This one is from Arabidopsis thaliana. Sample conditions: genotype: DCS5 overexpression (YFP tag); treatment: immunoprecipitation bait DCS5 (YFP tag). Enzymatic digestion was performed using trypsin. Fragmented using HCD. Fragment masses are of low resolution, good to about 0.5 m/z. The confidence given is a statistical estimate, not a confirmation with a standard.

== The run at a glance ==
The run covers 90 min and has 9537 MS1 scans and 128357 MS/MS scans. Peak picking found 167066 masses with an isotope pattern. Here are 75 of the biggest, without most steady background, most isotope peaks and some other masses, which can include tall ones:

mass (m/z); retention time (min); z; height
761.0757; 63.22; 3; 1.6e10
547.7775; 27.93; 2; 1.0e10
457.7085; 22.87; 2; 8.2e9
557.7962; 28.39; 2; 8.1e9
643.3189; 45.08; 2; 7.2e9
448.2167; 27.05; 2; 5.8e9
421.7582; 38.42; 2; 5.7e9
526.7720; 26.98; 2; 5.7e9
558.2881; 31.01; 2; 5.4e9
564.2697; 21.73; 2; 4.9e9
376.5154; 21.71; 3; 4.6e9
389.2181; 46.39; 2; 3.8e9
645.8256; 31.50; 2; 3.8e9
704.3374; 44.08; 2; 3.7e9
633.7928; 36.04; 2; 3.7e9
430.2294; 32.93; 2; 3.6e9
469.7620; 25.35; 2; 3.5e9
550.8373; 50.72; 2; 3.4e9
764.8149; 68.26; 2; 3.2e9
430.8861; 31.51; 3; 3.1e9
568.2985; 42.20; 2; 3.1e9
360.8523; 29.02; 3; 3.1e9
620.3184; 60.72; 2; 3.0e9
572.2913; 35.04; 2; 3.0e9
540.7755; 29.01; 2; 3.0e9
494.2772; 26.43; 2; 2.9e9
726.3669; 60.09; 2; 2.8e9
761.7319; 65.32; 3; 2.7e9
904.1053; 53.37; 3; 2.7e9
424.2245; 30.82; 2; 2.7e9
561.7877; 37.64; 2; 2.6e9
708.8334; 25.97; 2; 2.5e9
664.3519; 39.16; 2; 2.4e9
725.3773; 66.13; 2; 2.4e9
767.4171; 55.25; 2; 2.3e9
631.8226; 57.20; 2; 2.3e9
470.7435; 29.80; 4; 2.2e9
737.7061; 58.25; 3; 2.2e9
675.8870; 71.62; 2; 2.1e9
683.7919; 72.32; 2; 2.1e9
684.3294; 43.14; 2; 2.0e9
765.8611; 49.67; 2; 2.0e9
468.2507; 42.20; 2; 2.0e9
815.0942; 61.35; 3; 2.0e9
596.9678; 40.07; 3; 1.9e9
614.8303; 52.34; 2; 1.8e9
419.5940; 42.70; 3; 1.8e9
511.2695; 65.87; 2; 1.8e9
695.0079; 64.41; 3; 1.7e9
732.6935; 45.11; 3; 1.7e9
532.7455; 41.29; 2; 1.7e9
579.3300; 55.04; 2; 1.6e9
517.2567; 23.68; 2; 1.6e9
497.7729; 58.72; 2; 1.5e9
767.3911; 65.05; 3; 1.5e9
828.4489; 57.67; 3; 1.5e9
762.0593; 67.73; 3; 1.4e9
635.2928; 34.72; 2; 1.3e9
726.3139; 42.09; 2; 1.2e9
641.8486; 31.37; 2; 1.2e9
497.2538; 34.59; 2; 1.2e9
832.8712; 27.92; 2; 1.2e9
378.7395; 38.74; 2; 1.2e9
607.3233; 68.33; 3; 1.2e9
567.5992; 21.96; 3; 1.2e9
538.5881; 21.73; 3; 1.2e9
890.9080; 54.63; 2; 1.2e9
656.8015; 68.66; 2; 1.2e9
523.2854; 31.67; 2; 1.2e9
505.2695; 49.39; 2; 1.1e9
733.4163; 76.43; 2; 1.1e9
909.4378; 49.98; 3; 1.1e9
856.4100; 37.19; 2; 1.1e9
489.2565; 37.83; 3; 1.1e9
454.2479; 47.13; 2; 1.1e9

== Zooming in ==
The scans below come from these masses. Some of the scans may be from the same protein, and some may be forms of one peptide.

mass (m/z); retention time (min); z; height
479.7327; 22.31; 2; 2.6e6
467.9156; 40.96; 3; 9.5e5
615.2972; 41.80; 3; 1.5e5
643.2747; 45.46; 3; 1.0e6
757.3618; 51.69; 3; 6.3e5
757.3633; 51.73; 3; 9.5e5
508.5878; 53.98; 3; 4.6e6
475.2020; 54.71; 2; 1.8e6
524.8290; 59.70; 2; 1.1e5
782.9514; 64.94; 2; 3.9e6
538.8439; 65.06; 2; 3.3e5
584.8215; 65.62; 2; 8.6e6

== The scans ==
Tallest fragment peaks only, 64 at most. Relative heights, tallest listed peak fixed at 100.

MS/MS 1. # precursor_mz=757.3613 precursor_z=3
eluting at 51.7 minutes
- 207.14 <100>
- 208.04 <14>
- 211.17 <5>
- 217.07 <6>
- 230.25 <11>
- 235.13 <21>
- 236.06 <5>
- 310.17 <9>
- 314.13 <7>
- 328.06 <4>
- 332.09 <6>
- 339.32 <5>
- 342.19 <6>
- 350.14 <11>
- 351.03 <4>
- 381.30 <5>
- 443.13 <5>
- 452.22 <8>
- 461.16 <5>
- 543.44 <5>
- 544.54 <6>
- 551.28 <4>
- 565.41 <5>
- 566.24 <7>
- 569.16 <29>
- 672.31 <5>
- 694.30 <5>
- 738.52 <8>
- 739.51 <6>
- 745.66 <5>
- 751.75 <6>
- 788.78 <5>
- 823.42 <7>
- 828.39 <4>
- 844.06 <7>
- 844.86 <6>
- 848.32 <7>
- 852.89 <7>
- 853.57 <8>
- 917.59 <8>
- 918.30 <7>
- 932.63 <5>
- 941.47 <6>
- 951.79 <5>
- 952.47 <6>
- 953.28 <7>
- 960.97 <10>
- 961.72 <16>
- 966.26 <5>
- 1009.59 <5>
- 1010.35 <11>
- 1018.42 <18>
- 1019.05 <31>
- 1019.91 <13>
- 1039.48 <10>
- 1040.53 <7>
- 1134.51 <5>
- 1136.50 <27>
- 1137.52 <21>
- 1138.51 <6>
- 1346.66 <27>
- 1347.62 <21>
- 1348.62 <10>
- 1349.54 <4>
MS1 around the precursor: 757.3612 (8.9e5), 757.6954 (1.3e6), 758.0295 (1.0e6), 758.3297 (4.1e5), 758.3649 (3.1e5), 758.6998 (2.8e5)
Best candidate: SFDSEETKPLPSEEELAAYK
Estimated probability: 99%
Source protein: ARF guanine-nucleotide exchange factor GNL1 (GNL1, Q9FLY5)
Annotated peaks:
- 207.14 <100> a2
- 208.04 <14> ?
- 211.17 <5> ?
- 217.07 <6> b2-18
- 230.25 <11> ?
- 235.13 <21> b2
- 236.06 <5> ?
- 310.17 <9> y2
- 314.13 <7> ?
- 328.06 <4> ?
- 332.09 <6> b3-18
- 339.32 <5> ?
- 342.19 <6> ?
- 350.14 <11> b3
- 351.03 <4> ?
- 381.30 <5> y3
- 443.13 <5> ?
- 452.22 <8> y4
- 461.16 <5> ?
- 543.44 <5> ?
- 544.54 <6> ?
- 551.28 <4> ?
- 565.41 <5> y5
- 566.24 <7> b5
- 569.16 <29> y15(3+) or y10(2+)
- 672.31 <5> ?
- 694.30 <5> y6
- 738.52 <8> ?
- 739.51 <6> ?
- 745.66 <5> ?
- 751.75 <6> ?
- 788.78 <5> ?
- 823.42 <7> y7
- 828.39 <4> ?
- 844.06 <7> ?
- 844.86 <6> ?
- 848.32 <7> ?
- 852.89 <7> y15(2+)
- 853.57 <8> ?
- 917.59 <8> y16(2+)
- 918.30 <7> ?
- 932.63 <5> ?
- 941.47 <6> ?
- 951.79 <5> ?
- 952.47 <6> y8
- 953.28 <7> ?
- 960.97 <10> y17(2+)
- 961.72 <16> ?
- 966.26 <5> ?
- 1009.59 <5> ?
- 1010.35 <11> ?
- 1018.42 <18> y18(2+)
- 1019.05 <31> ?
- 1019.91 <13> ?
- 1039.48 <10> y9
- 1040.53 <7> y9 isotope
- 1134.51 <5> b10
- 1136.50 <27> y10
- 1137.52 <21> y10 isotope
- 1138.51 <6> ?
- 1346.66 <27> y12
- 1347.62 <21> y12 isotope
- 1348.62 <10> ?
- 1349.54 <4> ?

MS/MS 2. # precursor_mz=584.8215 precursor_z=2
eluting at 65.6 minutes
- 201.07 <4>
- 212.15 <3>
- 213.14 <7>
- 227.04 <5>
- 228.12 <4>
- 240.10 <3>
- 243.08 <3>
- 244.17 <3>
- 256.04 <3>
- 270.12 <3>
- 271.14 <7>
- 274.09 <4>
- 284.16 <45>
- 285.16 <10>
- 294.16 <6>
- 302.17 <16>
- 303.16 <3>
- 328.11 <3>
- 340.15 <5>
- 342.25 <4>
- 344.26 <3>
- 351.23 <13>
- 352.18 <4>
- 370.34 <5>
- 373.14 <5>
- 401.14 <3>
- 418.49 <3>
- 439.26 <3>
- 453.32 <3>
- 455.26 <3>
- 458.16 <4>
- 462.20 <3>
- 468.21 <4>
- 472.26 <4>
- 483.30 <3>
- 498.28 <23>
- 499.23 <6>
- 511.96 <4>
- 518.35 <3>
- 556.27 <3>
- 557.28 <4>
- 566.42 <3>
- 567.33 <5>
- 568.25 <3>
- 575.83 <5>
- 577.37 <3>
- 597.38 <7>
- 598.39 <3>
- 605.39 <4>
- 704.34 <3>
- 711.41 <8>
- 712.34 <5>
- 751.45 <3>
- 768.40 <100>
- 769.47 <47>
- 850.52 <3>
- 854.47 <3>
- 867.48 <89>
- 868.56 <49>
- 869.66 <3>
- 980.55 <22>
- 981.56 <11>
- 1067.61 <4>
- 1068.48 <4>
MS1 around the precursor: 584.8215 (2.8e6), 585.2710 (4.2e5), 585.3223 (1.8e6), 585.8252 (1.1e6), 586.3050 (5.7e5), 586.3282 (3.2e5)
Best candidate: WNVGLVVVGPE
Estimated probability: 90%
Source protein: Phosphoribosylamine--glycine ligase, chloroplastic (PUR2, P52420)
Annotated peaks:
- 201.07 <4> ?
- 212.15 <3> ?
- 213.14 <7> ?
- 227.04 <5> ?
- 228.12 <4> ?
- 240.10 <3> ?
- 243.08 <3> ?
- 244.17 <3> ?
- 256.04 <3> ?
- 270.12 <3> ?
- 271.14 <7> ?
- 274.09 <4> ?
- 284.16 <45> b2-17 or y3-18
- 285.16 <10> ?
- 294.16 <6> ?
- 302.17 <16> y3
- 303.16 <3> ?
- 328.11 <3> ?
- 340.15 <5> ?
- 342.25 <4> ?
- 344.26 <3> ?
- 351.23 <13> ?
- 352.18 <4> ?
- 370.34 <5> ?
- 373.14 <5> ?
- 401.14 <3> y4
- 418.49 <3> ?
- 439.26 <3> b4-18
- 453.32 <3> ?
- 455.26 <3> ?
- 458.16 <4> ?
- 462.20 <3> ?
- 468.21 <4> ?
- 472.26 <4> ?
- 483.30 <3> ?
- 498.28 <23> ?
- 499.23 <6> ?
- 511.96 <4> ?
- 518.35 <3> ?
- 556.27 <3> ?
- 557.28 <4> ?
- 566.42 <3> ?
- 567.33 <5> ?
- 568.25 <3> ?
- 575.83 <5> ?
- 577.37 <3> ?
- 597.38 <7> ?
- 598.39 <3> ?
- 605.39 <4> ?
- 704.34 <3> ?
- 711.41 <8> ?
- 712.34 <5> ?
- 751.45 <3> ?
- 768.40 <100> b7
- 769.47 <47> y8
- 850.52 <3> ?
- 854.47 <3> ?
- 867.48 <89> b8
- 868.56 <49> ?
- 869.66 <3> ?
- 980.55 <22> ?
- 981.56 <11> ?
- 1067.61 <4> ?
- 1068.48 <4> ?

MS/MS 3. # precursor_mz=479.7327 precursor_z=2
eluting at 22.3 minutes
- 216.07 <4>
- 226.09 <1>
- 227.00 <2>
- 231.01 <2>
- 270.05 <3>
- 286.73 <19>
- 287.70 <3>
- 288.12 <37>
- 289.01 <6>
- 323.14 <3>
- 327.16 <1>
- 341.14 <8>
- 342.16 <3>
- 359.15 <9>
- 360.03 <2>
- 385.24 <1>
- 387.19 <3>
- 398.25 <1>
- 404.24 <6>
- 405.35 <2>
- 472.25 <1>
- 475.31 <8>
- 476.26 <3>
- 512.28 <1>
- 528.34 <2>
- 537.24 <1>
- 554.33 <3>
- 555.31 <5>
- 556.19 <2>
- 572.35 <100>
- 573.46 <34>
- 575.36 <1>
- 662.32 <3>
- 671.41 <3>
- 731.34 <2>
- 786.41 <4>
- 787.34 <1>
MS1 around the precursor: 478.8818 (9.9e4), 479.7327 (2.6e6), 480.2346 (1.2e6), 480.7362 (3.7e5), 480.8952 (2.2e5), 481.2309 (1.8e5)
Best candidate: GDDVPAGTAR
Estimated probability: 99%
Source protein: Peptidyl-prolyl cis-trans isomerase CYP26-2, chloroplastic (CYP26-2, F4HTT6)
Annotated peaks:
- 216.07 <4> ?
- 226.09 <1> ?
- 227.00 <2> ?
- 231.01 <2> ?
- 270.05 <3> b3-18
- 286.73 <19> y6(2+)
- 287.70 <3> ?
- 288.12 <37> b3
- 289.01 <6> ?
- 323.14 <3> ?
- 327.16 <1> ?
- 341.14 <8> ?
- 342.16 <3> ?
- 359.15 <9> a4
- 360.03 <2> ?
- 385.24 <1> ?
- 387.19 <3> ?
- 398.25 <1> ?
- 404.24 <6> y4
- 405.35 <2> y4 isotope
- 472.25 <1> ?
- 475.31 <8> y5
- 476.26 <3> y5 isotope
- 512.28 <1> ?
- 528.34 <2> ?
- 537.24 <1> ?
- 554.33 <3> y6-18
- 555.31 <5> ?
- 556.19 <2> ?
- 572.35 <100> y6
- 573.46 <34> y6 isotope
- 575.36 <1> ?
- 662.32 <3> ?
- 671.41 <3> y7
- 731.34 <2> ?
- 786.41 <4> y8
- 787.34 <1> y8 isotope

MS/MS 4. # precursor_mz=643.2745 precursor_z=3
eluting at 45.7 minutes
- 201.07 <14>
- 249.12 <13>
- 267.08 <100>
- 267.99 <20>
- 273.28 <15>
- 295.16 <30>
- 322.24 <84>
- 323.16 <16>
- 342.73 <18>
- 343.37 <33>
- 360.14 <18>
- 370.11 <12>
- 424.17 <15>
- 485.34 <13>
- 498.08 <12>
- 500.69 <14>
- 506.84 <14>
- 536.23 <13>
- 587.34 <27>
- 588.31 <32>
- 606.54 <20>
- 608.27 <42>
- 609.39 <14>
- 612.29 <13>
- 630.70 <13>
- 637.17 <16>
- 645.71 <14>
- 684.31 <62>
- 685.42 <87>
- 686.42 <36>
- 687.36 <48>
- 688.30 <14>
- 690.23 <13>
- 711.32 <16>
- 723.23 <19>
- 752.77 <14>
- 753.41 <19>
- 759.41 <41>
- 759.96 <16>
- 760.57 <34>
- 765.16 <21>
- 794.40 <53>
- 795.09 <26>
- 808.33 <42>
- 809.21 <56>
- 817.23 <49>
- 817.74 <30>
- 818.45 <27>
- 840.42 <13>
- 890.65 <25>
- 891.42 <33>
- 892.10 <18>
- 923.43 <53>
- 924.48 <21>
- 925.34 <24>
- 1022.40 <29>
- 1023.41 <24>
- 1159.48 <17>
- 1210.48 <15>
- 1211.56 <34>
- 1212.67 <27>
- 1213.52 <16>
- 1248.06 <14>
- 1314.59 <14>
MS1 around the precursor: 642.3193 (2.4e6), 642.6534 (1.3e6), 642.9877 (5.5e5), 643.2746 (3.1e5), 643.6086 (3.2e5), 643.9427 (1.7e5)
Best candidate: FFEEESHVEAN(+0.98)GNDFR
Estimated probability: 95%
Source protein: Trans-cinnamate 4-monooxygenase (CYP73A5, P92994)
Annotated peaks:
- 201.07 <14> ?
- 249.12 <13> ?
- 267.08 <100> a2
- 267.99 <20> ?
- 273.28 <15> ?
- 295.16 <30> b2
- 322.24 <84> y2
- 323.16 <16> ?
- 342.73 <18> ?
- 343.37 <33> ?
- 360.14 <18> ?
- 370.11 <12> ?
- 424.17 <15> b3
- 485.34 <13> ?
- 498.08 <12> ?
- 500.69 <14> ?
- 506.84 <14> ?
- 536.23 <13> ?
- 587.34 <27> ?
- 588.31 <32> ?
- 606.54 <20> ?
- 608.27 <42> y5
- 609.39 <14> y5 isotope
- 612.29 <13> ?
- 630.70 <13> ?
- 637.17 <16> ?
- 645.71 <14> ?
- 684.31 <62> ?
- 685.42 <87> ?
- 686.42 <36> ?
- 687.36 <48> ?
- 688.30 <14> ?
- 690.23 <13> ?
- 711.32 <16> ?
- 723.23 <19> y6
- 752.77 <14> y13(2+)
- 753.41 <19> ?
- 759.41 <41> ?
- 759.96 <16> ?
- 760.57 <34> ?
- 765.16 <21> ?
- 794.40 <53> y7
- 795.09 <26> ?
- 808.33 <42> ?
- 809.21 <56> ?
- 817.23 <49> y14(2+)
- 817.74 <30> ?
- 818.45 <27> ?
- 840.42 <13> ?
- 890.65 <25> ?
- 891.42 <33> ?
- 892.10 <18> ?
- 923.43 <53> y8
- 924.48 <21> y8 isotope
- 925.34 <24> ?
- 1022.40 <29> y9
- 1023.41 <24> ?
- 1159.48 <17> y10
- 1210.48 <15> ?
- 1211.56 <34> ?
- 1212.67 <27> ?
- 1213.52 <16> ?
- 1248.06 <14> ?
- 1314.59 <14> ?

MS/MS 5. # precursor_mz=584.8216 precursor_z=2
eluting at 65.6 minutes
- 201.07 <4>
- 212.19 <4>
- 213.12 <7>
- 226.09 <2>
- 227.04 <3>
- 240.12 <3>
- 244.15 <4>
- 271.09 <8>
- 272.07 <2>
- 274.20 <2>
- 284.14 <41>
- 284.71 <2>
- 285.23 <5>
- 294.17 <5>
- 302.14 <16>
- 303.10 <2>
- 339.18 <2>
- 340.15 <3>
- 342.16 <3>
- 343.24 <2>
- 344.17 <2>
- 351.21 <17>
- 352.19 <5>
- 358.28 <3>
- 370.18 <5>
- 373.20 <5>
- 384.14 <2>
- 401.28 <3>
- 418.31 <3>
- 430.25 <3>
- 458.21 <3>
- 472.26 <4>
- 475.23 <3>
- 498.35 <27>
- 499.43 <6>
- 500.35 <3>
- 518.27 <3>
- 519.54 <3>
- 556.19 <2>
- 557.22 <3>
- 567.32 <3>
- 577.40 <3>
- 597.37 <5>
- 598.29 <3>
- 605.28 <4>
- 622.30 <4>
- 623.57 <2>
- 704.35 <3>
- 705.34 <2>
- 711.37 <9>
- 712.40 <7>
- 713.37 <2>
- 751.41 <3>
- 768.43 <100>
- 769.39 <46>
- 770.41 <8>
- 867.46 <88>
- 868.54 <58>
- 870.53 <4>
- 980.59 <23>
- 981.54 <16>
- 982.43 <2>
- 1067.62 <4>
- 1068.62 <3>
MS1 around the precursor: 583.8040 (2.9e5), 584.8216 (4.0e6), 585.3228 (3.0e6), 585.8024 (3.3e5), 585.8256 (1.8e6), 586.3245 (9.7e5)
The same precursor as scan 2 and at about the same time. The peaks in common include scan 2's b7, b8, y3, y4 and y8.
Best candidate: WNVGLVVVGPE
Estimated probability: 95%
Source protein: Phosphoribosylamine--glycine ligase, chloroplastic (PUR2, P52420)
Annotated peaks:
- 201.07 <4> ?
- 212.19 <4> ?
- 213.12 <7> ?
- 226.09 <2> ?
- 227.04 <3> y2-18
- 240.12 <3> ?
- 244.15 <4> ?
- 271.09 <8> ?
- 272.07 <2> ?
- 274.20 <2> ?
- 284.14 <41> b2-17 or y3-18
- 284.71 <2> ?
- 285.23 <5> ?
- 294.17 <5> ?
- 302.14 <16> y3
- 303.10 <2> ?
- 339.18 <2> ?
- 340.15 <3> ?
- 342.16 <3> ?
- 343.24 <2> ?
- 344.17 <2> ?
- 351.21 <17> ?
- 352.19 <5> ?
- 358.28 <3> ?
- 370.18 <5> ?
- 373.20 <5> ?
- 384.14 <2> ?
- 401.28 <3> y4
- 418.31 <3> ?
- 430.25 <3> ?
- 458.21 <3> ?
- 472.26 <4> ?
- 475.23 <3> ?
- 498.35 <27> ?
- 499.43 <6> ?
- 500.35 <3> ?
- 518.27 <3> ?
- 519.54 <3> ?
- 556.19 <2> ?
- 557.22 <3> ?
- 567.32 <3> ?
- 577.40 <3> ?
- 597.37 <5> ?
- 598.29 <3> ?
- 605.28 <4> ?
- 622.30 <4> ?
- 623.57 <2> ?
- 704.35 <3> ?
- 705.34 <2> ?
- 711.37 <9> ?
- 712.40 <7> ?
- 713.37 <2> ?
- 751.41 <3> ?
- 768.43 <100> b7
- 769.39 <46> y8
- 770.41 <8> y8 isotope
- 867.46 <88> b8
- 868.54 <58> y9
- 870.53 <4> ?
- 980.59 <23> ?
- 981.54 <16> ?
- 982.43 <2> ?
- 1067.62 <4> ?
- 1068.62 <3> ?

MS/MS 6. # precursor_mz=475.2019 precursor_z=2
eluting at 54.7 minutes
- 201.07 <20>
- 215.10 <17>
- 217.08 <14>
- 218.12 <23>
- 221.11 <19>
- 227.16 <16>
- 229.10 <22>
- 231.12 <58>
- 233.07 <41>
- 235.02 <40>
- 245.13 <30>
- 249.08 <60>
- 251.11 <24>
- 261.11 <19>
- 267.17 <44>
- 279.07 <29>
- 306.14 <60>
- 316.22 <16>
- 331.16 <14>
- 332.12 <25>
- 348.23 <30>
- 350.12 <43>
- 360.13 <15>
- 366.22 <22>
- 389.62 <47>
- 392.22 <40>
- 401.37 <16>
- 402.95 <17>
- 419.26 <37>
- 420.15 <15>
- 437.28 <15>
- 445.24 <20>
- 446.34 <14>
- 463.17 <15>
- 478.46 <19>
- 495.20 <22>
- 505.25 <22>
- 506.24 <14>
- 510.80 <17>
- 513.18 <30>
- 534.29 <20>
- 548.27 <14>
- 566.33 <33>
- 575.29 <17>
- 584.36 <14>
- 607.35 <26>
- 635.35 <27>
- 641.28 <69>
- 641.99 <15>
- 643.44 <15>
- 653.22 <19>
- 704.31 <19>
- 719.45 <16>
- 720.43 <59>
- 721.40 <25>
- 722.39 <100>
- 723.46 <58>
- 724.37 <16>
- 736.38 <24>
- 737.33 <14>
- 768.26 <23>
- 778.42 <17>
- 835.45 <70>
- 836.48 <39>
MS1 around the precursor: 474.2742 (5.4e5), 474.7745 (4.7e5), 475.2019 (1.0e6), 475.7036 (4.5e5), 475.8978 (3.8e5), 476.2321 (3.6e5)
Best candidate: no reliable match

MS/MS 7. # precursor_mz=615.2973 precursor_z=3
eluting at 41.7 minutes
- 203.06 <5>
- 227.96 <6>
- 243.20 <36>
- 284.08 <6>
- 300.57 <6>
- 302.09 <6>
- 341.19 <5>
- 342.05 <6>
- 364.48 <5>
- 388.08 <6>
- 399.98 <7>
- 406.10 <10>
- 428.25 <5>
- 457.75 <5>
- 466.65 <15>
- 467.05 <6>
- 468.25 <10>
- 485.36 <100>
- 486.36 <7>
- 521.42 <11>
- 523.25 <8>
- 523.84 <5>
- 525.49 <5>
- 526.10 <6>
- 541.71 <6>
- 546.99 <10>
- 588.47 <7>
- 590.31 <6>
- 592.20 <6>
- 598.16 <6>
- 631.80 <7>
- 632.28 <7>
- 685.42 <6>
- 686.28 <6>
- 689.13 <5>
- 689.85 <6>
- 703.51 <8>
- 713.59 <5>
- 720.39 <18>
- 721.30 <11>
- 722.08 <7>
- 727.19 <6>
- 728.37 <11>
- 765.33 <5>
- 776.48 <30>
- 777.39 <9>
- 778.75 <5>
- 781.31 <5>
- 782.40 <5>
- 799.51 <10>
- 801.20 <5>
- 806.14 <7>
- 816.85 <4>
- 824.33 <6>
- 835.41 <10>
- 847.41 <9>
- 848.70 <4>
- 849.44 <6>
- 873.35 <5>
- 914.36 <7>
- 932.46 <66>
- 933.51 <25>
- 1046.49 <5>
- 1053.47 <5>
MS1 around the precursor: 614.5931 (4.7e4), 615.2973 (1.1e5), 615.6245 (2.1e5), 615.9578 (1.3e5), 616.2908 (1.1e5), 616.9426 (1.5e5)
Best candidate: TEAALNQALPDQADGSSR
Estimated probability: 99%
Source protein: MAG2-interacting protein 2 (MIP2, Q9FIN7)
Annotated peaks:
- 203.06 <5> ?
- 227.96 <6> ?
- 243.20 <36> ?
- 284.08 <6> ?
- 300.57 <6> ?
- 302.09 <6> b3
- 341.19 <5> ?
- 342.05 <6> ?
- 364.48 <5> ?
- 388.08 <6> ?
- 399.98 <7> ?
- 406.10 <10> y4
- 428.25 <5> ?
- 457.75 <5> ?
- 466.65 <15> y9(2+)
- 467.05 <6> ?
- 468.25 <10> b5-18
- 485.36 <100> ?
- 486.36 <7> ?
- 521.42 <11> y5
- 523.25 <8> y10(2+)
- 523.84 <5> ?
- 525.49 <5> ?
- 526.10 <6> ?
- 541.71 <6> ?
- 546.99 <10> ?
- 588.47 <7> ?
- 590.31 <6> ?
- 592.20 <6> ?
- 598.16 <6> ?
- 631.80 <7> ?
- 632.28 <7> ?
- 685.42 <6> ?
- 686.28 <6> ?
- 689.13 <5> ?
- 689.85 <6> ?
- 703.51 <8> ?
- 713.59 <5> ?
- 720.39 <18> y7
- 721.30 <11> ?
- 722.08 <7> ?
- 727.19 <6> ?
- 728.37 <11> b7
- 765.33 <5> ?
- 776.48 <30> ?
- 777.39 <9> ?
- 778.75 <5> ?
- 781.31 <5> ?
- 782.40 <5> b8-17
- 799.51 <10> b8
- 801.20 <5> ?
- 806.14 <7> ?
- 816.85 <4> ?
- 824.33 <6> ?
- 835.41 <10> y8
- 847.41 <9> ?
- 848.70 <4> ?
- 849.44 <6> ?
- 873.35 <5> ?
- 914.36 <7> ?
- 932.46 <66> y9
- 933.51 <25> y9 isotope
- 1046.49 <5> ?
- 1053.47 <5> ?

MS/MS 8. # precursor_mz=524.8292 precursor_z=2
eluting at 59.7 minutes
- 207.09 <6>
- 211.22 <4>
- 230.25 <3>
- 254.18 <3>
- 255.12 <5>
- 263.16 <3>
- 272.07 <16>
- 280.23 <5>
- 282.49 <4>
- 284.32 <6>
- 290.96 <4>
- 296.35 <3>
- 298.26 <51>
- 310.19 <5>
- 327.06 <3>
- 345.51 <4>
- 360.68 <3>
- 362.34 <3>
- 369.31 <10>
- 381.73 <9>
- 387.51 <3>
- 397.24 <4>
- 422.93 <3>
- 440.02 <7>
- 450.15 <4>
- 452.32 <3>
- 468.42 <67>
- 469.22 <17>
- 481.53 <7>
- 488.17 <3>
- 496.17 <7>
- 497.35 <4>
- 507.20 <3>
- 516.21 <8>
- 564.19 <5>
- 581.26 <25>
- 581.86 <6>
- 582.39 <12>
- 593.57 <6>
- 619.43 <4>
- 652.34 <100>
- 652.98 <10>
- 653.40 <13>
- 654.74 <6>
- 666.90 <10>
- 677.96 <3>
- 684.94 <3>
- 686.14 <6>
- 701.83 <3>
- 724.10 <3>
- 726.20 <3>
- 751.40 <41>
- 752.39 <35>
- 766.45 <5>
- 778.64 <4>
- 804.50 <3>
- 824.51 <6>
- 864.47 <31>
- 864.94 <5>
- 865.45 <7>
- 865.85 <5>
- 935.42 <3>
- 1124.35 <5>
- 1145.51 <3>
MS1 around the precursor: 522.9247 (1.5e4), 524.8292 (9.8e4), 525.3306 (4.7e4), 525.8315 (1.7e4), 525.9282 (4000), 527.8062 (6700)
Best candidate: SPLVALPVPR
Estimated probability: 65%
Lower-ranked matches: SPLVAIPVPR - 30%
I/L variants: identical fragment masses.
Source protein: a variant or close relative of CYP706A5 (At4g12310, A0A178UVW4)
Annotated peaks for the first candidate:
- 207.09 <6> ?
- 211.22 <4> ?
- 230.25 <3> ?
- 254.18 <3> y2-18
- 255.12 <5> y2-17
- 263.16 <3> ?
- 272.07 <16> y2
- 280.23 <5> b3-18
- 282.49 <4> ?
- 284.32 <6> ?
- 290.96 <4> ?
- 296.35 <3> ?
- 298.26 <51> b3
- 310.19 <5> ?
- 327.06 <3> ?
- 345.51 <4> ?
- 360.68 <3> ?
- 362.34 <3> ?
- 369.31 <10> a4
- 381.73 <9> ?
- 387.51 <3> ?
- 397.24 <4> b4
- 422.93 <3> ?
- 440.02 <7> ?
- 450.15 <4> ?
- 452.32 <3> ?
- 468.42 <67> y4 or b5
- 469.22 <17> ?
- 481.53 <7> ?
- 488.17 <3> ?
- 496.17 <7> ?
- 497.35 <4> ?
- 507.20 <3> ?
- 516.21 <8> ?
- 564.19 <5> ?
- 581.26 <25> y5 or b6
- 581.86 <6> ?
- 582.39 <12> ?
- 593.57 <6> ?
- 619.43 <4> ?
- 652.34 <100> y6
- 652.98 <10> ?
- 653.40 <13> ?
- 654.74 <6> ?
- 666.90 <10> ?
- 677.96 <3> ?
- 684.94 <3> ?
- 686.14 <6> ?
- 701.83 <3> ?
- 724.10 <3> ?
- 726.20 <3> ?
- 751.40 <41> y7
- 752.39 <35> ?
- 766.45 <5> ?
- 778.64 <4> ?
- 804.50 <3> ?
- 824.51 <6> ?
- 864.47 <31> y8
- 864.94 <5> ?
- 865.45 <7> ?
- 865.85 <5> ?
- 935.42 <3> ?
- 1124.35 <5> ?
- 1145.51 <3> ?

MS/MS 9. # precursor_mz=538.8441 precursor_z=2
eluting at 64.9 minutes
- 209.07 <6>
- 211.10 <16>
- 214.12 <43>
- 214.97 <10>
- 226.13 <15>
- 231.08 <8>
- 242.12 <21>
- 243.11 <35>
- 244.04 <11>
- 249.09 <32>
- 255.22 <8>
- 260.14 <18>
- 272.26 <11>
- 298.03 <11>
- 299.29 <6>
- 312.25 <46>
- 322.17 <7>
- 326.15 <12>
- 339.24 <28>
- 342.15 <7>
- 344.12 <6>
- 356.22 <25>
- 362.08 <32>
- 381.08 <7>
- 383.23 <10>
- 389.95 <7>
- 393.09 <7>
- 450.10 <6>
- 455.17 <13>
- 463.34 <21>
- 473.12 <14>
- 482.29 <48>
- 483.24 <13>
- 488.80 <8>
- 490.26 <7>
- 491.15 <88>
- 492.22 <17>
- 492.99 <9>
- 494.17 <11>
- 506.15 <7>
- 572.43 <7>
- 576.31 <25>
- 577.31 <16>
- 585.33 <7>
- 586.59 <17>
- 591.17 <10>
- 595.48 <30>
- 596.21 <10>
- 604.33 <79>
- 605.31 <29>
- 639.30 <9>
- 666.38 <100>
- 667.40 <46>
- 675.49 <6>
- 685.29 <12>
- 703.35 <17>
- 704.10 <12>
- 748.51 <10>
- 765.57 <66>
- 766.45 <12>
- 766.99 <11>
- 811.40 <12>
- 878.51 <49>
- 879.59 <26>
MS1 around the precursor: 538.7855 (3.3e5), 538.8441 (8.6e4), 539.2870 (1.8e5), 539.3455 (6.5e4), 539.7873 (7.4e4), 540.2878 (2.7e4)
Best candidate: TPLVALPIPR
Estimated probability: 99%
Source protein: CYP706A5 (At4g12310, A0A178UVW4)
Annotated peaks:
- 209.07 <6> ?
- 211.10 <16> ?
- 214.12 <43> ?
- 214.97 <10> ?
- 226.13 <15> ?
- 231.08 <8> ?
- 242.12 <21> ?
- 243.11 <35> ?
- 244.04 <11> ?
- 249.09 <32> ?
- 255.22 <8> y2-17
- 260.14 <18> ?
- 272.26 <11> y2
- 298.03 <11> ?
- 299.29 <6> ?
- 312.25 <46> b3
- 322.17 <7> ?
- 326.15 <12> ?
- 339.24 <28> ?
- 342.15 <7> ?
- 344.12 <6> ?
- 356.22 <25> ?
- 362.08 <32> ?
- 381.08 <7> ?
- 383.23 <10> a4 or y7(2+)
- 389.95 <7> ?
- 393.09 <7> b4-18
- 450.10 <6> ?
- 455.17 <13> ?
- 463.34 <21> ?
- 473.12 <14> ?
- 482.29 <48> y4 or b5
- 483.24 <13> ?
- 488.80 <8> ?
- 490.26 <7> ?
- 491.15 <88> ?
- 492.22 <17> ?
- 492.99 <9> ?
- 494.17 <11> ?
- 506.15 <7> ?
- 572.43 <7> ?
- 576.31 <25> ?
- 577.31 <16> ?
- 585.33 <7> ?
- 586.59 <17> ?
- 591.17 <10> ?
- 595.48 <30> y5
- 596.21 <10> ?
- 604.33 <79> ?
- 605.31 <29> ?
- 639.30 <9> ?
- 666.38 <100> y6
- 667.40 <46> y6 isotope
- 675.49 <6> ?
- 685.29 <12> ?
- 703.35 <17> ?
- 704.10 <12> ?
- 748.51 <10> y7-17
- 765.57 <66> y7
- 766.45 <12> y7 isotope
- 766.99 <11> ?
- 811.40 <12> ?
- 878.51 <49> y8
- 879.59 <26> y8 isotope

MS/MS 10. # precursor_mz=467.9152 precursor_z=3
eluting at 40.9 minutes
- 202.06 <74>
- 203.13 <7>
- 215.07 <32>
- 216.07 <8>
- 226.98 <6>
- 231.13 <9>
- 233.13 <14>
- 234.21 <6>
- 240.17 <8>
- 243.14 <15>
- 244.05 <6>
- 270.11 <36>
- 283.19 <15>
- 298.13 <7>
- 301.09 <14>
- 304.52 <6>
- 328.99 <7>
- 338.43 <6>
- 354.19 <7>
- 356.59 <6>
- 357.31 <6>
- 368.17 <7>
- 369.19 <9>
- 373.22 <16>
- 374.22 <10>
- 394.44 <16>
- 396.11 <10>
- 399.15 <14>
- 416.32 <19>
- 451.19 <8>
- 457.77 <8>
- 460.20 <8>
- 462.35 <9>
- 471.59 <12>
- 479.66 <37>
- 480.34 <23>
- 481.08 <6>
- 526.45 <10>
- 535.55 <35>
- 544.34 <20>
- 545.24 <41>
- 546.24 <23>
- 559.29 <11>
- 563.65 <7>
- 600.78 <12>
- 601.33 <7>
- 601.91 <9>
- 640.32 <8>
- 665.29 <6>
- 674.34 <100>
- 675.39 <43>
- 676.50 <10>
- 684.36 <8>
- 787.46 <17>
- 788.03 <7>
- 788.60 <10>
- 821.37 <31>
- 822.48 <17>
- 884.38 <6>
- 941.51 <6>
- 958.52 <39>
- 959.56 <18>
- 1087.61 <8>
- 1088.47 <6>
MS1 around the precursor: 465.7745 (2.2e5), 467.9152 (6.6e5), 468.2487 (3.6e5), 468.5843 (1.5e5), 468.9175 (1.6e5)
Best candidate: SNLEGNLEELKR
Estimated probability: 99%
Source protein: MAG2-interacting protein 2 (MIP2, Q9FIN7)
Annotated peaks:
- 202.06 <74> b2
- 203.13 <7> ?
- 215.07 <32> ?
- 216.07 <8> ?
- 226.98 <6> ?
- 231.13 <9> ?
- 233.13 <14> ?
- 234.21 <6> ?
- 240.17 <8> ?
- 243.14 <15> ?
- 244.05 <6> ?
- 270.11 <36> ?
- 283.19 <15> ?
- 298.13 <7> b3-17
- 301.09 <14> ?
- 304.52 <6> ?
- 328.99 <7> ?
- 338.43 <6> ?
- 354.19 <7> ?
- 356.59 <6> ?
- 357.31 <6> ?
- 368.17 <7> ?
- 369.19 <9> ?
- 373.22 <16> ?
- 374.22 <10> ?
- 394.44 <16> y6(2+)
- 396.11 <10> ?
- 399.15 <14> ?
- 416.32 <19> y3
- 451.19 <8> y7(2+)
- 457.77 <8> ?
- 460.20 <8> ?
- 462.35 <9> ?
- 471.59 <12> ?
- 479.66 <37> y8(2+)
- 480.34 <23> ?
- 481.08 <6> ?
- 526.45 <10> ?
- 535.55 <35> ?
- 544.34 <20> y9(2+)
- 545.24 <41> y4
- 546.24 <23> ?
- 559.29 <11> ?
- 563.65 <7> ?
- 600.78 <12> y10(2+)
- 601.33 <7> ?
- 601.91 <9> ?
- 640.32 <8> ?
- 665.29 <6> ?
- 674.34 <100> y5
- 675.39 <43> y5 isotope
- 676.50 <10> ?
- 684.36 <8> ?
- 787.46 <17> y6
- 788.03 <7> ?
- 788.60 <10> ?
- 821.37 <31> ?
- 822.48 <17> ?
- 884.38 <6> ?
- 941.51 <6> y8-17
- 958.52 <39> y8
- 959.56 <18> y8 isotope
- 1087.61 <8> y9
- 1088.47 <6> y9 isotope

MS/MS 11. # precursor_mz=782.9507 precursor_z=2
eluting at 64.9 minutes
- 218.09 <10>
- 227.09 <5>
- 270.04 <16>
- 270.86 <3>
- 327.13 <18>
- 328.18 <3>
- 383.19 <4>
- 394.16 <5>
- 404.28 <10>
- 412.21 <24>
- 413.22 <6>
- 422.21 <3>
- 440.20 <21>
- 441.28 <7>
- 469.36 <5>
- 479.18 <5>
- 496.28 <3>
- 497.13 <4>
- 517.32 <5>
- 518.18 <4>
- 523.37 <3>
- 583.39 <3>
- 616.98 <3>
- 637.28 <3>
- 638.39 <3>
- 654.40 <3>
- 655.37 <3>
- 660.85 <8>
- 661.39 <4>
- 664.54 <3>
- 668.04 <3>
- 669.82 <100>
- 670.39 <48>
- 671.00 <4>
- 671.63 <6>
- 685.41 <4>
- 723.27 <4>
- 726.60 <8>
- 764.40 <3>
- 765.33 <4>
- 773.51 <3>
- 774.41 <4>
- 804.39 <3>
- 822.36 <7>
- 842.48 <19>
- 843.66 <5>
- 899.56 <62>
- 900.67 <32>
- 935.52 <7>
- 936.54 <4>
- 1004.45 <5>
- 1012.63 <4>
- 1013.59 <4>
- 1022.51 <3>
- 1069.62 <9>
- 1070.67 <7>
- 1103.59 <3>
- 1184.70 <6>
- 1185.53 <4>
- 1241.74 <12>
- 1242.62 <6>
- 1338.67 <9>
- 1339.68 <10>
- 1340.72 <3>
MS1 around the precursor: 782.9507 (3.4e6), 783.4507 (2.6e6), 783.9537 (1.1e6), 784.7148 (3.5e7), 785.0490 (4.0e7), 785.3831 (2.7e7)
Best candidate: LLPGDGIGPEVISVAK
Estimated probability: 99%
Source protein: 3-isopropylmalate dehydrogenase 1, chloroplastic (IMDH1, Q9FMT1) (or a close relative)
Annotated peaks:
- 218.09 <10> y2
- 227.09 <5> b2
- 270.04 <16> ?
- 270.86 <3> ?
- 327.13 <18> ?
- 328.18 <3> ?
- 383.19 <4> ?
- 394.16 <5> ?
- 404.28 <10> y4
- 412.21 <24> ?
- 413.22 <6> ?
- 422.21 <3> ?
- 440.20 <21> ?
- 441.28 <7> ?
- 469.36 <5> ?
- 479.18 <5> ?
- 496.28 <3> b5
- 497.13 <4> ?
- 517.32 <5> y5
- 518.18 <4> ?
- 523.37 <3> ?
- 583.39 <3> ?
- 616.98 <3> ?
- 637.28 <3> ?
- 638.39 <3> ?
- 654.40 <3> ?
- 655.37 <3> ?
- 660.85 <8> ?
- 661.39 <4> ?
- 664.54 <3> ?
- 668.04 <3> ?
- 669.82 <100> y14(2+)
- 670.39 <48> ?
- 671.00 <4> ?
- 671.63 <6> ?
- 685.41 <4> ?
- 723.27 <4> b8
- 726.60 <8> y15(2+)
- 764.40 <3> ?
- 765.33 <4> ?
- 773.51 <3> ?
- 774.41 <4> ?
- 804.39 <3> ?
- 822.36 <7> ?
- 842.48 <19> y8
- 843.66 <5> y8 isotope
- 899.56 <62> y9
- 900.67 <32> y9 isotope
- 935.52 <7> ?
- 936.54 <4> ?
- 1004.45 <5> ?
- 1012.63 <4> y10
- 1013.59 <4> y10 isotope
- 1022.51 <3> ?
- 1069.62 <9> y11
- 1070.67 <7> y11 isotope
- 1103.59 <3> ?
- 1184.70 <6> y12
- 1185.53 <4> y12 isotope
- 1241.74 <12> y13
- 1242.62 <6> y13 isotope
- 1338.67 <9> y14
- 1339.68 <10> ?
- 1340.72 <3> ?

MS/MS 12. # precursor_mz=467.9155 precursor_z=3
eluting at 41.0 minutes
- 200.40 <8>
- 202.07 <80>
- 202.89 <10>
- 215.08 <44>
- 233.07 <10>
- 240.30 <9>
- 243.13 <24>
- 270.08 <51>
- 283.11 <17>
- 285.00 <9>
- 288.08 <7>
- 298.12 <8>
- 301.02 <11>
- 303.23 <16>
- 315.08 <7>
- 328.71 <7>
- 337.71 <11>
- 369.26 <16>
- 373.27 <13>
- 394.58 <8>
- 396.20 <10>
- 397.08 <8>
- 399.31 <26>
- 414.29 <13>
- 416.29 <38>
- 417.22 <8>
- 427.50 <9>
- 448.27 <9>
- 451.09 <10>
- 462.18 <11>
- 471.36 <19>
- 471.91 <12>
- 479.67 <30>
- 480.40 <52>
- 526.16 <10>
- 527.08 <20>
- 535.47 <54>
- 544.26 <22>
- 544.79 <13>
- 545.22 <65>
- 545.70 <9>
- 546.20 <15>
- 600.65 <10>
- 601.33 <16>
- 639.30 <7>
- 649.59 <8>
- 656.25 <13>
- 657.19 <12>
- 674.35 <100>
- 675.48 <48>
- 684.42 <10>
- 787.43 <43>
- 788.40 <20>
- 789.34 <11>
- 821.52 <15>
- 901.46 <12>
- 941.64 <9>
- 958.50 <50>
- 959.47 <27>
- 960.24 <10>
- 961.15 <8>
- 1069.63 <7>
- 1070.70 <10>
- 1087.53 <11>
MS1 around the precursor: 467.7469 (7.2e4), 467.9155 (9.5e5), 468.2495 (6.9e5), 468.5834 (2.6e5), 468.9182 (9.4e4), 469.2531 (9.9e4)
The same precursor as scan 10 and at about the same time. Shared peaks include that scan's y4, y5, y6, y7(2+), y8, y8(2+), y9 and y9(2+).
Best candidate: SNLEGNLEELKR
Estimated probability: 99%
Source protein: MAG2-interacting protein 2 (MIP2, Q9FIN7)
Annotated peaks:
- 200.40 <8> ?
- 202.07 <80> b2
- 202.89 <10> ?
- 215.08 <44> ?
- 233.07 <10> ?
- 240.30 <9> ?
- 243.13 <24> ?
- 270.08 <51> ?
- 283.11 <17> ?
- 285.00 <9> ?
- 288.08 <7> ?
- 298.12 <8> b3-17
- 301.02 <11> ?
- 303.23 <16> y2
- 315.08 <7> b3
- 328.71 <7> y5-18(2+)
- 337.71 <11> y5(2+)
- 369.26 <16> ?
- 373.27 <13> ?
- 394.58 <8> ?
- 396.20 <10> ?
- 397.08 <8> ?
- 399.31 <26> ?
- 414.29 <13> ?
- 416.29 <38> y3
- 417.22 <8> y3 isotope
- 427.50 <9> ?
- 448.27 <9> ?
- 451.09 <10> y7(2+)
- 462.18 <11> p-18(3+)
- 471.36 <19> ?
- 471.91 <12> ?
- 479.67 <30> y8(2+)
- 480.40 <52> ?
- 526.16 <10> ?
- 527.08 <20> ?
- 535.47 <54> ?
- 544.26 <22> y9(2+)
- 544.79 <13> ?
- 545.22 <65> y4
- 545.70 <9> ?
- 546.20 <15> ?
- 600.65 <10> ?
- 601.33 <16> ?
- 639.30 <7> ?
- 649.59 <8> y11-17(2+)
- 656.25 <13> ?
- 657.19 <12> ?
- 674.35 <100> y5
- 675.48 <48> y5 isotope
- 684.42 <10> ?
- 787.43 <43> y6
- 788.40 <20> y6 isotope
- 789.34 <11> ?
- 821.52 <15> ?
- 901.46 <12> y7
- 941.64 <9> ?
- 958.50 <50> y8
- 959.47 <27> y8 isotope
- 960.24 <10> ?
- 961.15 <8> ?
- 1069.63 <7> y9-18
- 1070.70 <10> ?
- 1087.53 <11> y9

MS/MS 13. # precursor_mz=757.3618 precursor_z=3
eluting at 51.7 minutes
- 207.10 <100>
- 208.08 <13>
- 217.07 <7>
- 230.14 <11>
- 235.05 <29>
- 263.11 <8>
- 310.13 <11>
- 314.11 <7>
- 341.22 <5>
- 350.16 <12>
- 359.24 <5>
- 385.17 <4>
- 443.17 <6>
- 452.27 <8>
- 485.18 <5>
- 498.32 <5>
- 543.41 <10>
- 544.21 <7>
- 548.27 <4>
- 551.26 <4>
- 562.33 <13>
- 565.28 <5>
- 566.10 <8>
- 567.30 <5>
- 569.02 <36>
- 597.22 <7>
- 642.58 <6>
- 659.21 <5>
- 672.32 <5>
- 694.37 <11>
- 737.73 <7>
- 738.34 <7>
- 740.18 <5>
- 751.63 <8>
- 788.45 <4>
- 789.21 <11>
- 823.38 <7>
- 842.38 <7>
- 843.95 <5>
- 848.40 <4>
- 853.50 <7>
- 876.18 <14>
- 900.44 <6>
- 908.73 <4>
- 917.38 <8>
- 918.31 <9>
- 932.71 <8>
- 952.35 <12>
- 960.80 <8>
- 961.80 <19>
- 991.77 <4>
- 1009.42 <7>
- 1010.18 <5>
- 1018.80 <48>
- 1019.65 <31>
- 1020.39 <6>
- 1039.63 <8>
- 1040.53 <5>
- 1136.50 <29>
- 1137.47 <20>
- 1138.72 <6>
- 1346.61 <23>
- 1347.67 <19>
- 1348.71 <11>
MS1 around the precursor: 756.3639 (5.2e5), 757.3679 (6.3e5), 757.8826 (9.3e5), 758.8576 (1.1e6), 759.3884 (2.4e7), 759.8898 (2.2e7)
The same precursor as scan 1 and at about the same time. Recurring here: that scan's y7, y8, y9, y10, y12, y16(2+), y17(2+) and y18(2+).
Best candidate: SFDSEETKPLPSEEELAAYK
Estimated probability: 99%
Source protein: ARF guanine-nucleotide exchange factor GNL1 (GNL1, Q9FLY5)
Annotated peaks:
- 207.10 <100> a2
- 208.08 <13> ?
- 217.07 <7> b2-18
- 230.14 <11> ?
- 235.05 <29> b2
- 263.11 <8> ?
- 310.13 <11> y2
- 314.11 <7> ?
- 341.22 <5> ?
- 350.16 <12> b3
- 359.24 <5> ?
- 385.17 <4> ?
- 443.17 <6> ?
- 452.27 <8> y4
- 485.18 <5> ?
- 498.32 <5> ?
- 543.41 <10> ?
- 544.21 <7> ?
- 548.27 <4> ?
- 551.26 <4> ?
- 562.33 <13> ?
- 565.28 <5> y5
- 566.10 <8> b5
- 567.30 <5> ?
- 569.02 <36> y10(2+) or y15(3+)
- 597.22 <7> ?
- 642.58 <6> ?
- 659.21 <5> ?
- 672.32 <5> ?
- 694.37 <11> y6
- 737.73 <7> ?
- 738.34 <7> ?
- 740.18 <5> ?
- 751.63 <8> ?
- 788.45 <4> y14(2+)
- 789.21 <11> b14(2+)
- 823.38 <7> y7
- 842.38 <7> ?
- 843.95 <5> y15-18(2+)
- 848.40 <4> ?
- 853.50 <7> ?
- 876.18 <14> ?
- 900.44 <6> ?
- 908.73 <4> ?
- 917.38 <8> y16(2+)
- 918.31 <9> ?
- 932.71 <8> ?
- 952.35 <12> y8
- 960.80 <8> y17(2+)
- 961.80 <19> ?
- 991.77 <4> ?
- 1009.42 <7> y18-18(2+)
- 1010.18 <5> ?
- 1018.80 <48> y18(2+)
- 1019.65 <31> ?
- 1020.39 <6> ?
- 1039.63 <8> y9
- 1040.53 <5> y9 isotope
- 1136.50 <29> y10
- 1137.47 <20> y10 isotope
- 1138.72 <6> ?
- 1346.61 <23> y12
- 1347.67 <19> y12 isotope
- 1348.71 <11> ?

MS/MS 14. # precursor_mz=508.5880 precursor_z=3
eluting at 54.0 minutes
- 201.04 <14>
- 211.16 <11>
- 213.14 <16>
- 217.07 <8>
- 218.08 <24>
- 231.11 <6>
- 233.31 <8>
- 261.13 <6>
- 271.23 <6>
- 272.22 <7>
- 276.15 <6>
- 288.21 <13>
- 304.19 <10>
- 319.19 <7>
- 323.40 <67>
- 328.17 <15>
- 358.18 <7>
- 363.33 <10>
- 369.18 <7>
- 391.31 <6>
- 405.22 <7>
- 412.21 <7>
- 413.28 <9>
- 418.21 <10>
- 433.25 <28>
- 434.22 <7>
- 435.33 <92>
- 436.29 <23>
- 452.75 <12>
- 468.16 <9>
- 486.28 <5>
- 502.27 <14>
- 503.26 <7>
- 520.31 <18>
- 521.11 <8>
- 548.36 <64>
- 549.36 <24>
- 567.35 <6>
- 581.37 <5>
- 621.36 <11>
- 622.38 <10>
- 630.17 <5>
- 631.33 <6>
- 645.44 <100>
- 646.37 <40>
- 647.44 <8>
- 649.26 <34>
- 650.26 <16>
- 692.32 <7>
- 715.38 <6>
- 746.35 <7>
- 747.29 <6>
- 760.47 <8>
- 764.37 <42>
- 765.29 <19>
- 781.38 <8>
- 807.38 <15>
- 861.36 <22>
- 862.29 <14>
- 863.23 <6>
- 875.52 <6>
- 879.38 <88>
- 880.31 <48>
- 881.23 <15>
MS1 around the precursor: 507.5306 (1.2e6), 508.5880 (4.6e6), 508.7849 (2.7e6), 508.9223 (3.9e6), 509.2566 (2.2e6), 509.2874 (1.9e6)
Best candidate: RFESEDDPLFLR
Estimated probability: 99%
Source protein: Trans-cinnamate 4-monooxygenase (CYP73A5, P92994)
Annotated peaks:
- 201.04 <14> ?
- 211.16 <11> ?
- 213.14 <16> ?
- 217.07 <8> ?
- 218.08 <24> ?
- 231.11 <6> ?
- 233.31 <8> ?
- 261.13 <6> ?
- 271.23 <6> y2-17
- 272.22 <7> ?
- 276.15 <6> a2
- 288.21 <13> y2
- 304.19 <10> b2
- 319.19 <7> ?
- 323.40 <67> y5(2+)
- 328.17 <15> ?
- 358.18 <7> ?
- 363.33 <10> ?
- 369.18 <7> ?
- 391.31 <6> ?
- 405.22 <7> a3
- 412.21 <7> ?
- 413.28 <9> ?
- 418.21 <10> ?
- 433.25 <28> b3
- 434.22 <7> b3 isotope
- 435.33 <92> y3
- 436.29 <23> y3 isotope
- 452.75 <12> ?
- 468.16 <9> ?
- 486.28 <5> ?
- 502.27 <14> b4-18
- 503.26 <7> ?
- 520.31 <18> b4
- 521.11 <8> b4 isotope
- 548.36 <64> y4
- 549.36 <24> y4 isotope
- 567.35 <6> ?
- 581.37 <5> ?
- 621.36 <11> a5
- 622.38 <10> ?
- 630.17 <5> ?
- 631.33 <6> b5-18
- 645.44 <100> y5
- 646.37 <40> y5 isotope
- 647.44 <8> ?
- 649.26 <34> b5
- 650.26 <16> b5 isotope
- 692.32 <7> ?
- 715.38 <6> ?
- 746.35 <7> b6-18
- 747.29 <6> ?
- 760.47 <8> y6
- 764.37 <42> b6
- 765.29 <19> b6 isotope
- 781.38 <8> ?
- 807.38 <15> ?
- 861.36 <22> b7-18
- 862.29 <14> b7-18 isotope
- 863.23 <6> ?
- 875.52 <6> y7
- 879.38 <88> b7
- 880.31 <48> b7 isotope
- 881.23 <15> ?

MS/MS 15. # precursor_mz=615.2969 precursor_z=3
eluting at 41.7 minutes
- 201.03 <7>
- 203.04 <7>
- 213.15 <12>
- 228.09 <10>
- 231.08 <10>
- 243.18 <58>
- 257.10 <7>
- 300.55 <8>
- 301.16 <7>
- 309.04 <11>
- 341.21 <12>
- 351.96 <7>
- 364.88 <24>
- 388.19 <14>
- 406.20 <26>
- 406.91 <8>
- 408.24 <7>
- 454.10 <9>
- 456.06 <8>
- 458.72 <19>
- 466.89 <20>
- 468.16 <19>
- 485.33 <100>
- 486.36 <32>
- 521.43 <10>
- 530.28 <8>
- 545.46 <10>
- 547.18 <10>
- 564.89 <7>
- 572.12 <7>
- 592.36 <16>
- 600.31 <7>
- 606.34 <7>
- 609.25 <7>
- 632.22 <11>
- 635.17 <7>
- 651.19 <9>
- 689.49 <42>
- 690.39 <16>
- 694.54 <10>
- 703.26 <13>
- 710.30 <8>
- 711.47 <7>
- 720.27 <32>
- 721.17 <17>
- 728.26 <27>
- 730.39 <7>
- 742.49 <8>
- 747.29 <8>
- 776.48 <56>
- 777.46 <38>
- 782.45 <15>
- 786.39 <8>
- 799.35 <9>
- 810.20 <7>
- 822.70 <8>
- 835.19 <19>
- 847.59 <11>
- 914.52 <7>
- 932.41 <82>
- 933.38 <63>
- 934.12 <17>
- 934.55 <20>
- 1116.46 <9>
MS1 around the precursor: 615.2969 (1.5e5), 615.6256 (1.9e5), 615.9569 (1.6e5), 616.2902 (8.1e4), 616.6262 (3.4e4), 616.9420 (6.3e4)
The same precursor as scan 7 and at about the same time. The peaks in common include scan 7's b7, b8, y4, y5, y7, y9 and y9(2+).
Best candidate: TEAALNQALPDQADGSSR
Estimated probability: 99%
Source protein: MAG2-interacting protein 2 (MIP2, Q9FIN7)
Annotated peaks:
- 201.03 <7> ?
- 203.04 <7> a2
- 213.15 <12> b2-18
- 228.09 <10> ?
- 231.08 <10> b2
- 243.18 <58> ?
- 257.10 <7> ?
- 300.55 <8> ?
- 301.16 <7> ?
- 309.04 <11> ?
- 341.21 <12> ?
- 351.96 <7> ?
- 364.88 <24> ?
- 388.19 <14> y4-18
- 406.20 <26> y4
- 406.91 <8> ?
- 408.24 <7> ?
- 454.10 <9> ?
- 456.06 <8> ?
- 458.72 <19> ?
- 466.89 <20> y9(2+)
- 468.16 <19> b5-18
- 485.33 <100> ?
- 486.36 <32> ?
- 521.43 <10> y5
- 530.28 <8> ?
- 545.46 <10> ?
- 547.18 <10> ?
- 564.89 <7> ?
- 572.12 <7> ?
- 592.36 <16> y6
- 600.31 <7> b6
- 606.34 <7> ?
- 609.25 <7> ?
- 632.22 <11> ?
- 635.17 <7> ?
- 651.19 <9> ?
- 689.49 <42> ?
- 690.39 <16> ?
- 694.54 <10> ?
- 703.26 <13> y7-17
- 710.30 <8> b7-18
- 711.47 <7> ?
- 720.27 <32> y7
- 721.17 <17> y7 isotope
- 728.26 <27> b7
- 730.39 <7> ?
- 742.49 <8> ?
- 747.29 <8> ?
- 776.48 <56> ?
- 777.46 <38> ?
- 782.45 <15> b8-17
- 786.39 <8> ?
- 799.35 <9> b8
- 810.20 <7> ?
- 822.70 <8> ?
- 835.19 <19> y8 or b17(2+)
- 847.59 <11> ?
- 914.52 <7> ?
- 932.41 <82> y9
- 933.38 <63> ?
- 934.12 <17> ?
- 934.55 <20> ?
- 1116.46 <9> y11

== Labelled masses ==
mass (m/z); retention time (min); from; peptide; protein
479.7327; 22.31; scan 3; GDDVPAGTAR; CYP26-2
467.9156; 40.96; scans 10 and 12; SNLEGNLEELKR; MIP2
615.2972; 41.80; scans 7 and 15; TEAALNQALPDQADGSSR; MIP2
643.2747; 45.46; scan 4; FFEEESHVEAN(+0.98)GNDFR; CYP73A5
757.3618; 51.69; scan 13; SFDSEETKPLPSEEELAAYK; GNL1
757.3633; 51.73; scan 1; SFDSEETKPLPSEEELAAYK; GNL1
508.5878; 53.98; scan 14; RFESEDDPLFLR; CYP73A5
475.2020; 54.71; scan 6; not assigned; -
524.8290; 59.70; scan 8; SPLVALPVPR (I or L uncertain); a variant or close relative of CYP706A5 (A0A178UVW4)
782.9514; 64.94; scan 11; LLPGDGIGPEVISVAK; IMDH1 (or a close relative)
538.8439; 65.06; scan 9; TPLVALPIPR; CYP706A5 (A0A178UVW4)
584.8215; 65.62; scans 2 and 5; WNVGLVVVGPE; PUR2

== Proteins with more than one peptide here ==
- Scans 4 and 14: 2 peptides of Trans-cinnamate 4-monooxygenase (CYP73A5, P92994). These scans cover residues 194-205 and 421-436 of its 505 residues.
- Scans 7, 10, 12 and 15: 2 peptides of MAG2-interacting protein 2 (MIP2, Q9FIN7). These scans cover residues 1906-1917 and 1982-1999 of its 2376 residues.
- Scans 8 and 9: 2 peptides of CYP706A5 (At4g12310, A0A178UVW4) or of its close relatives.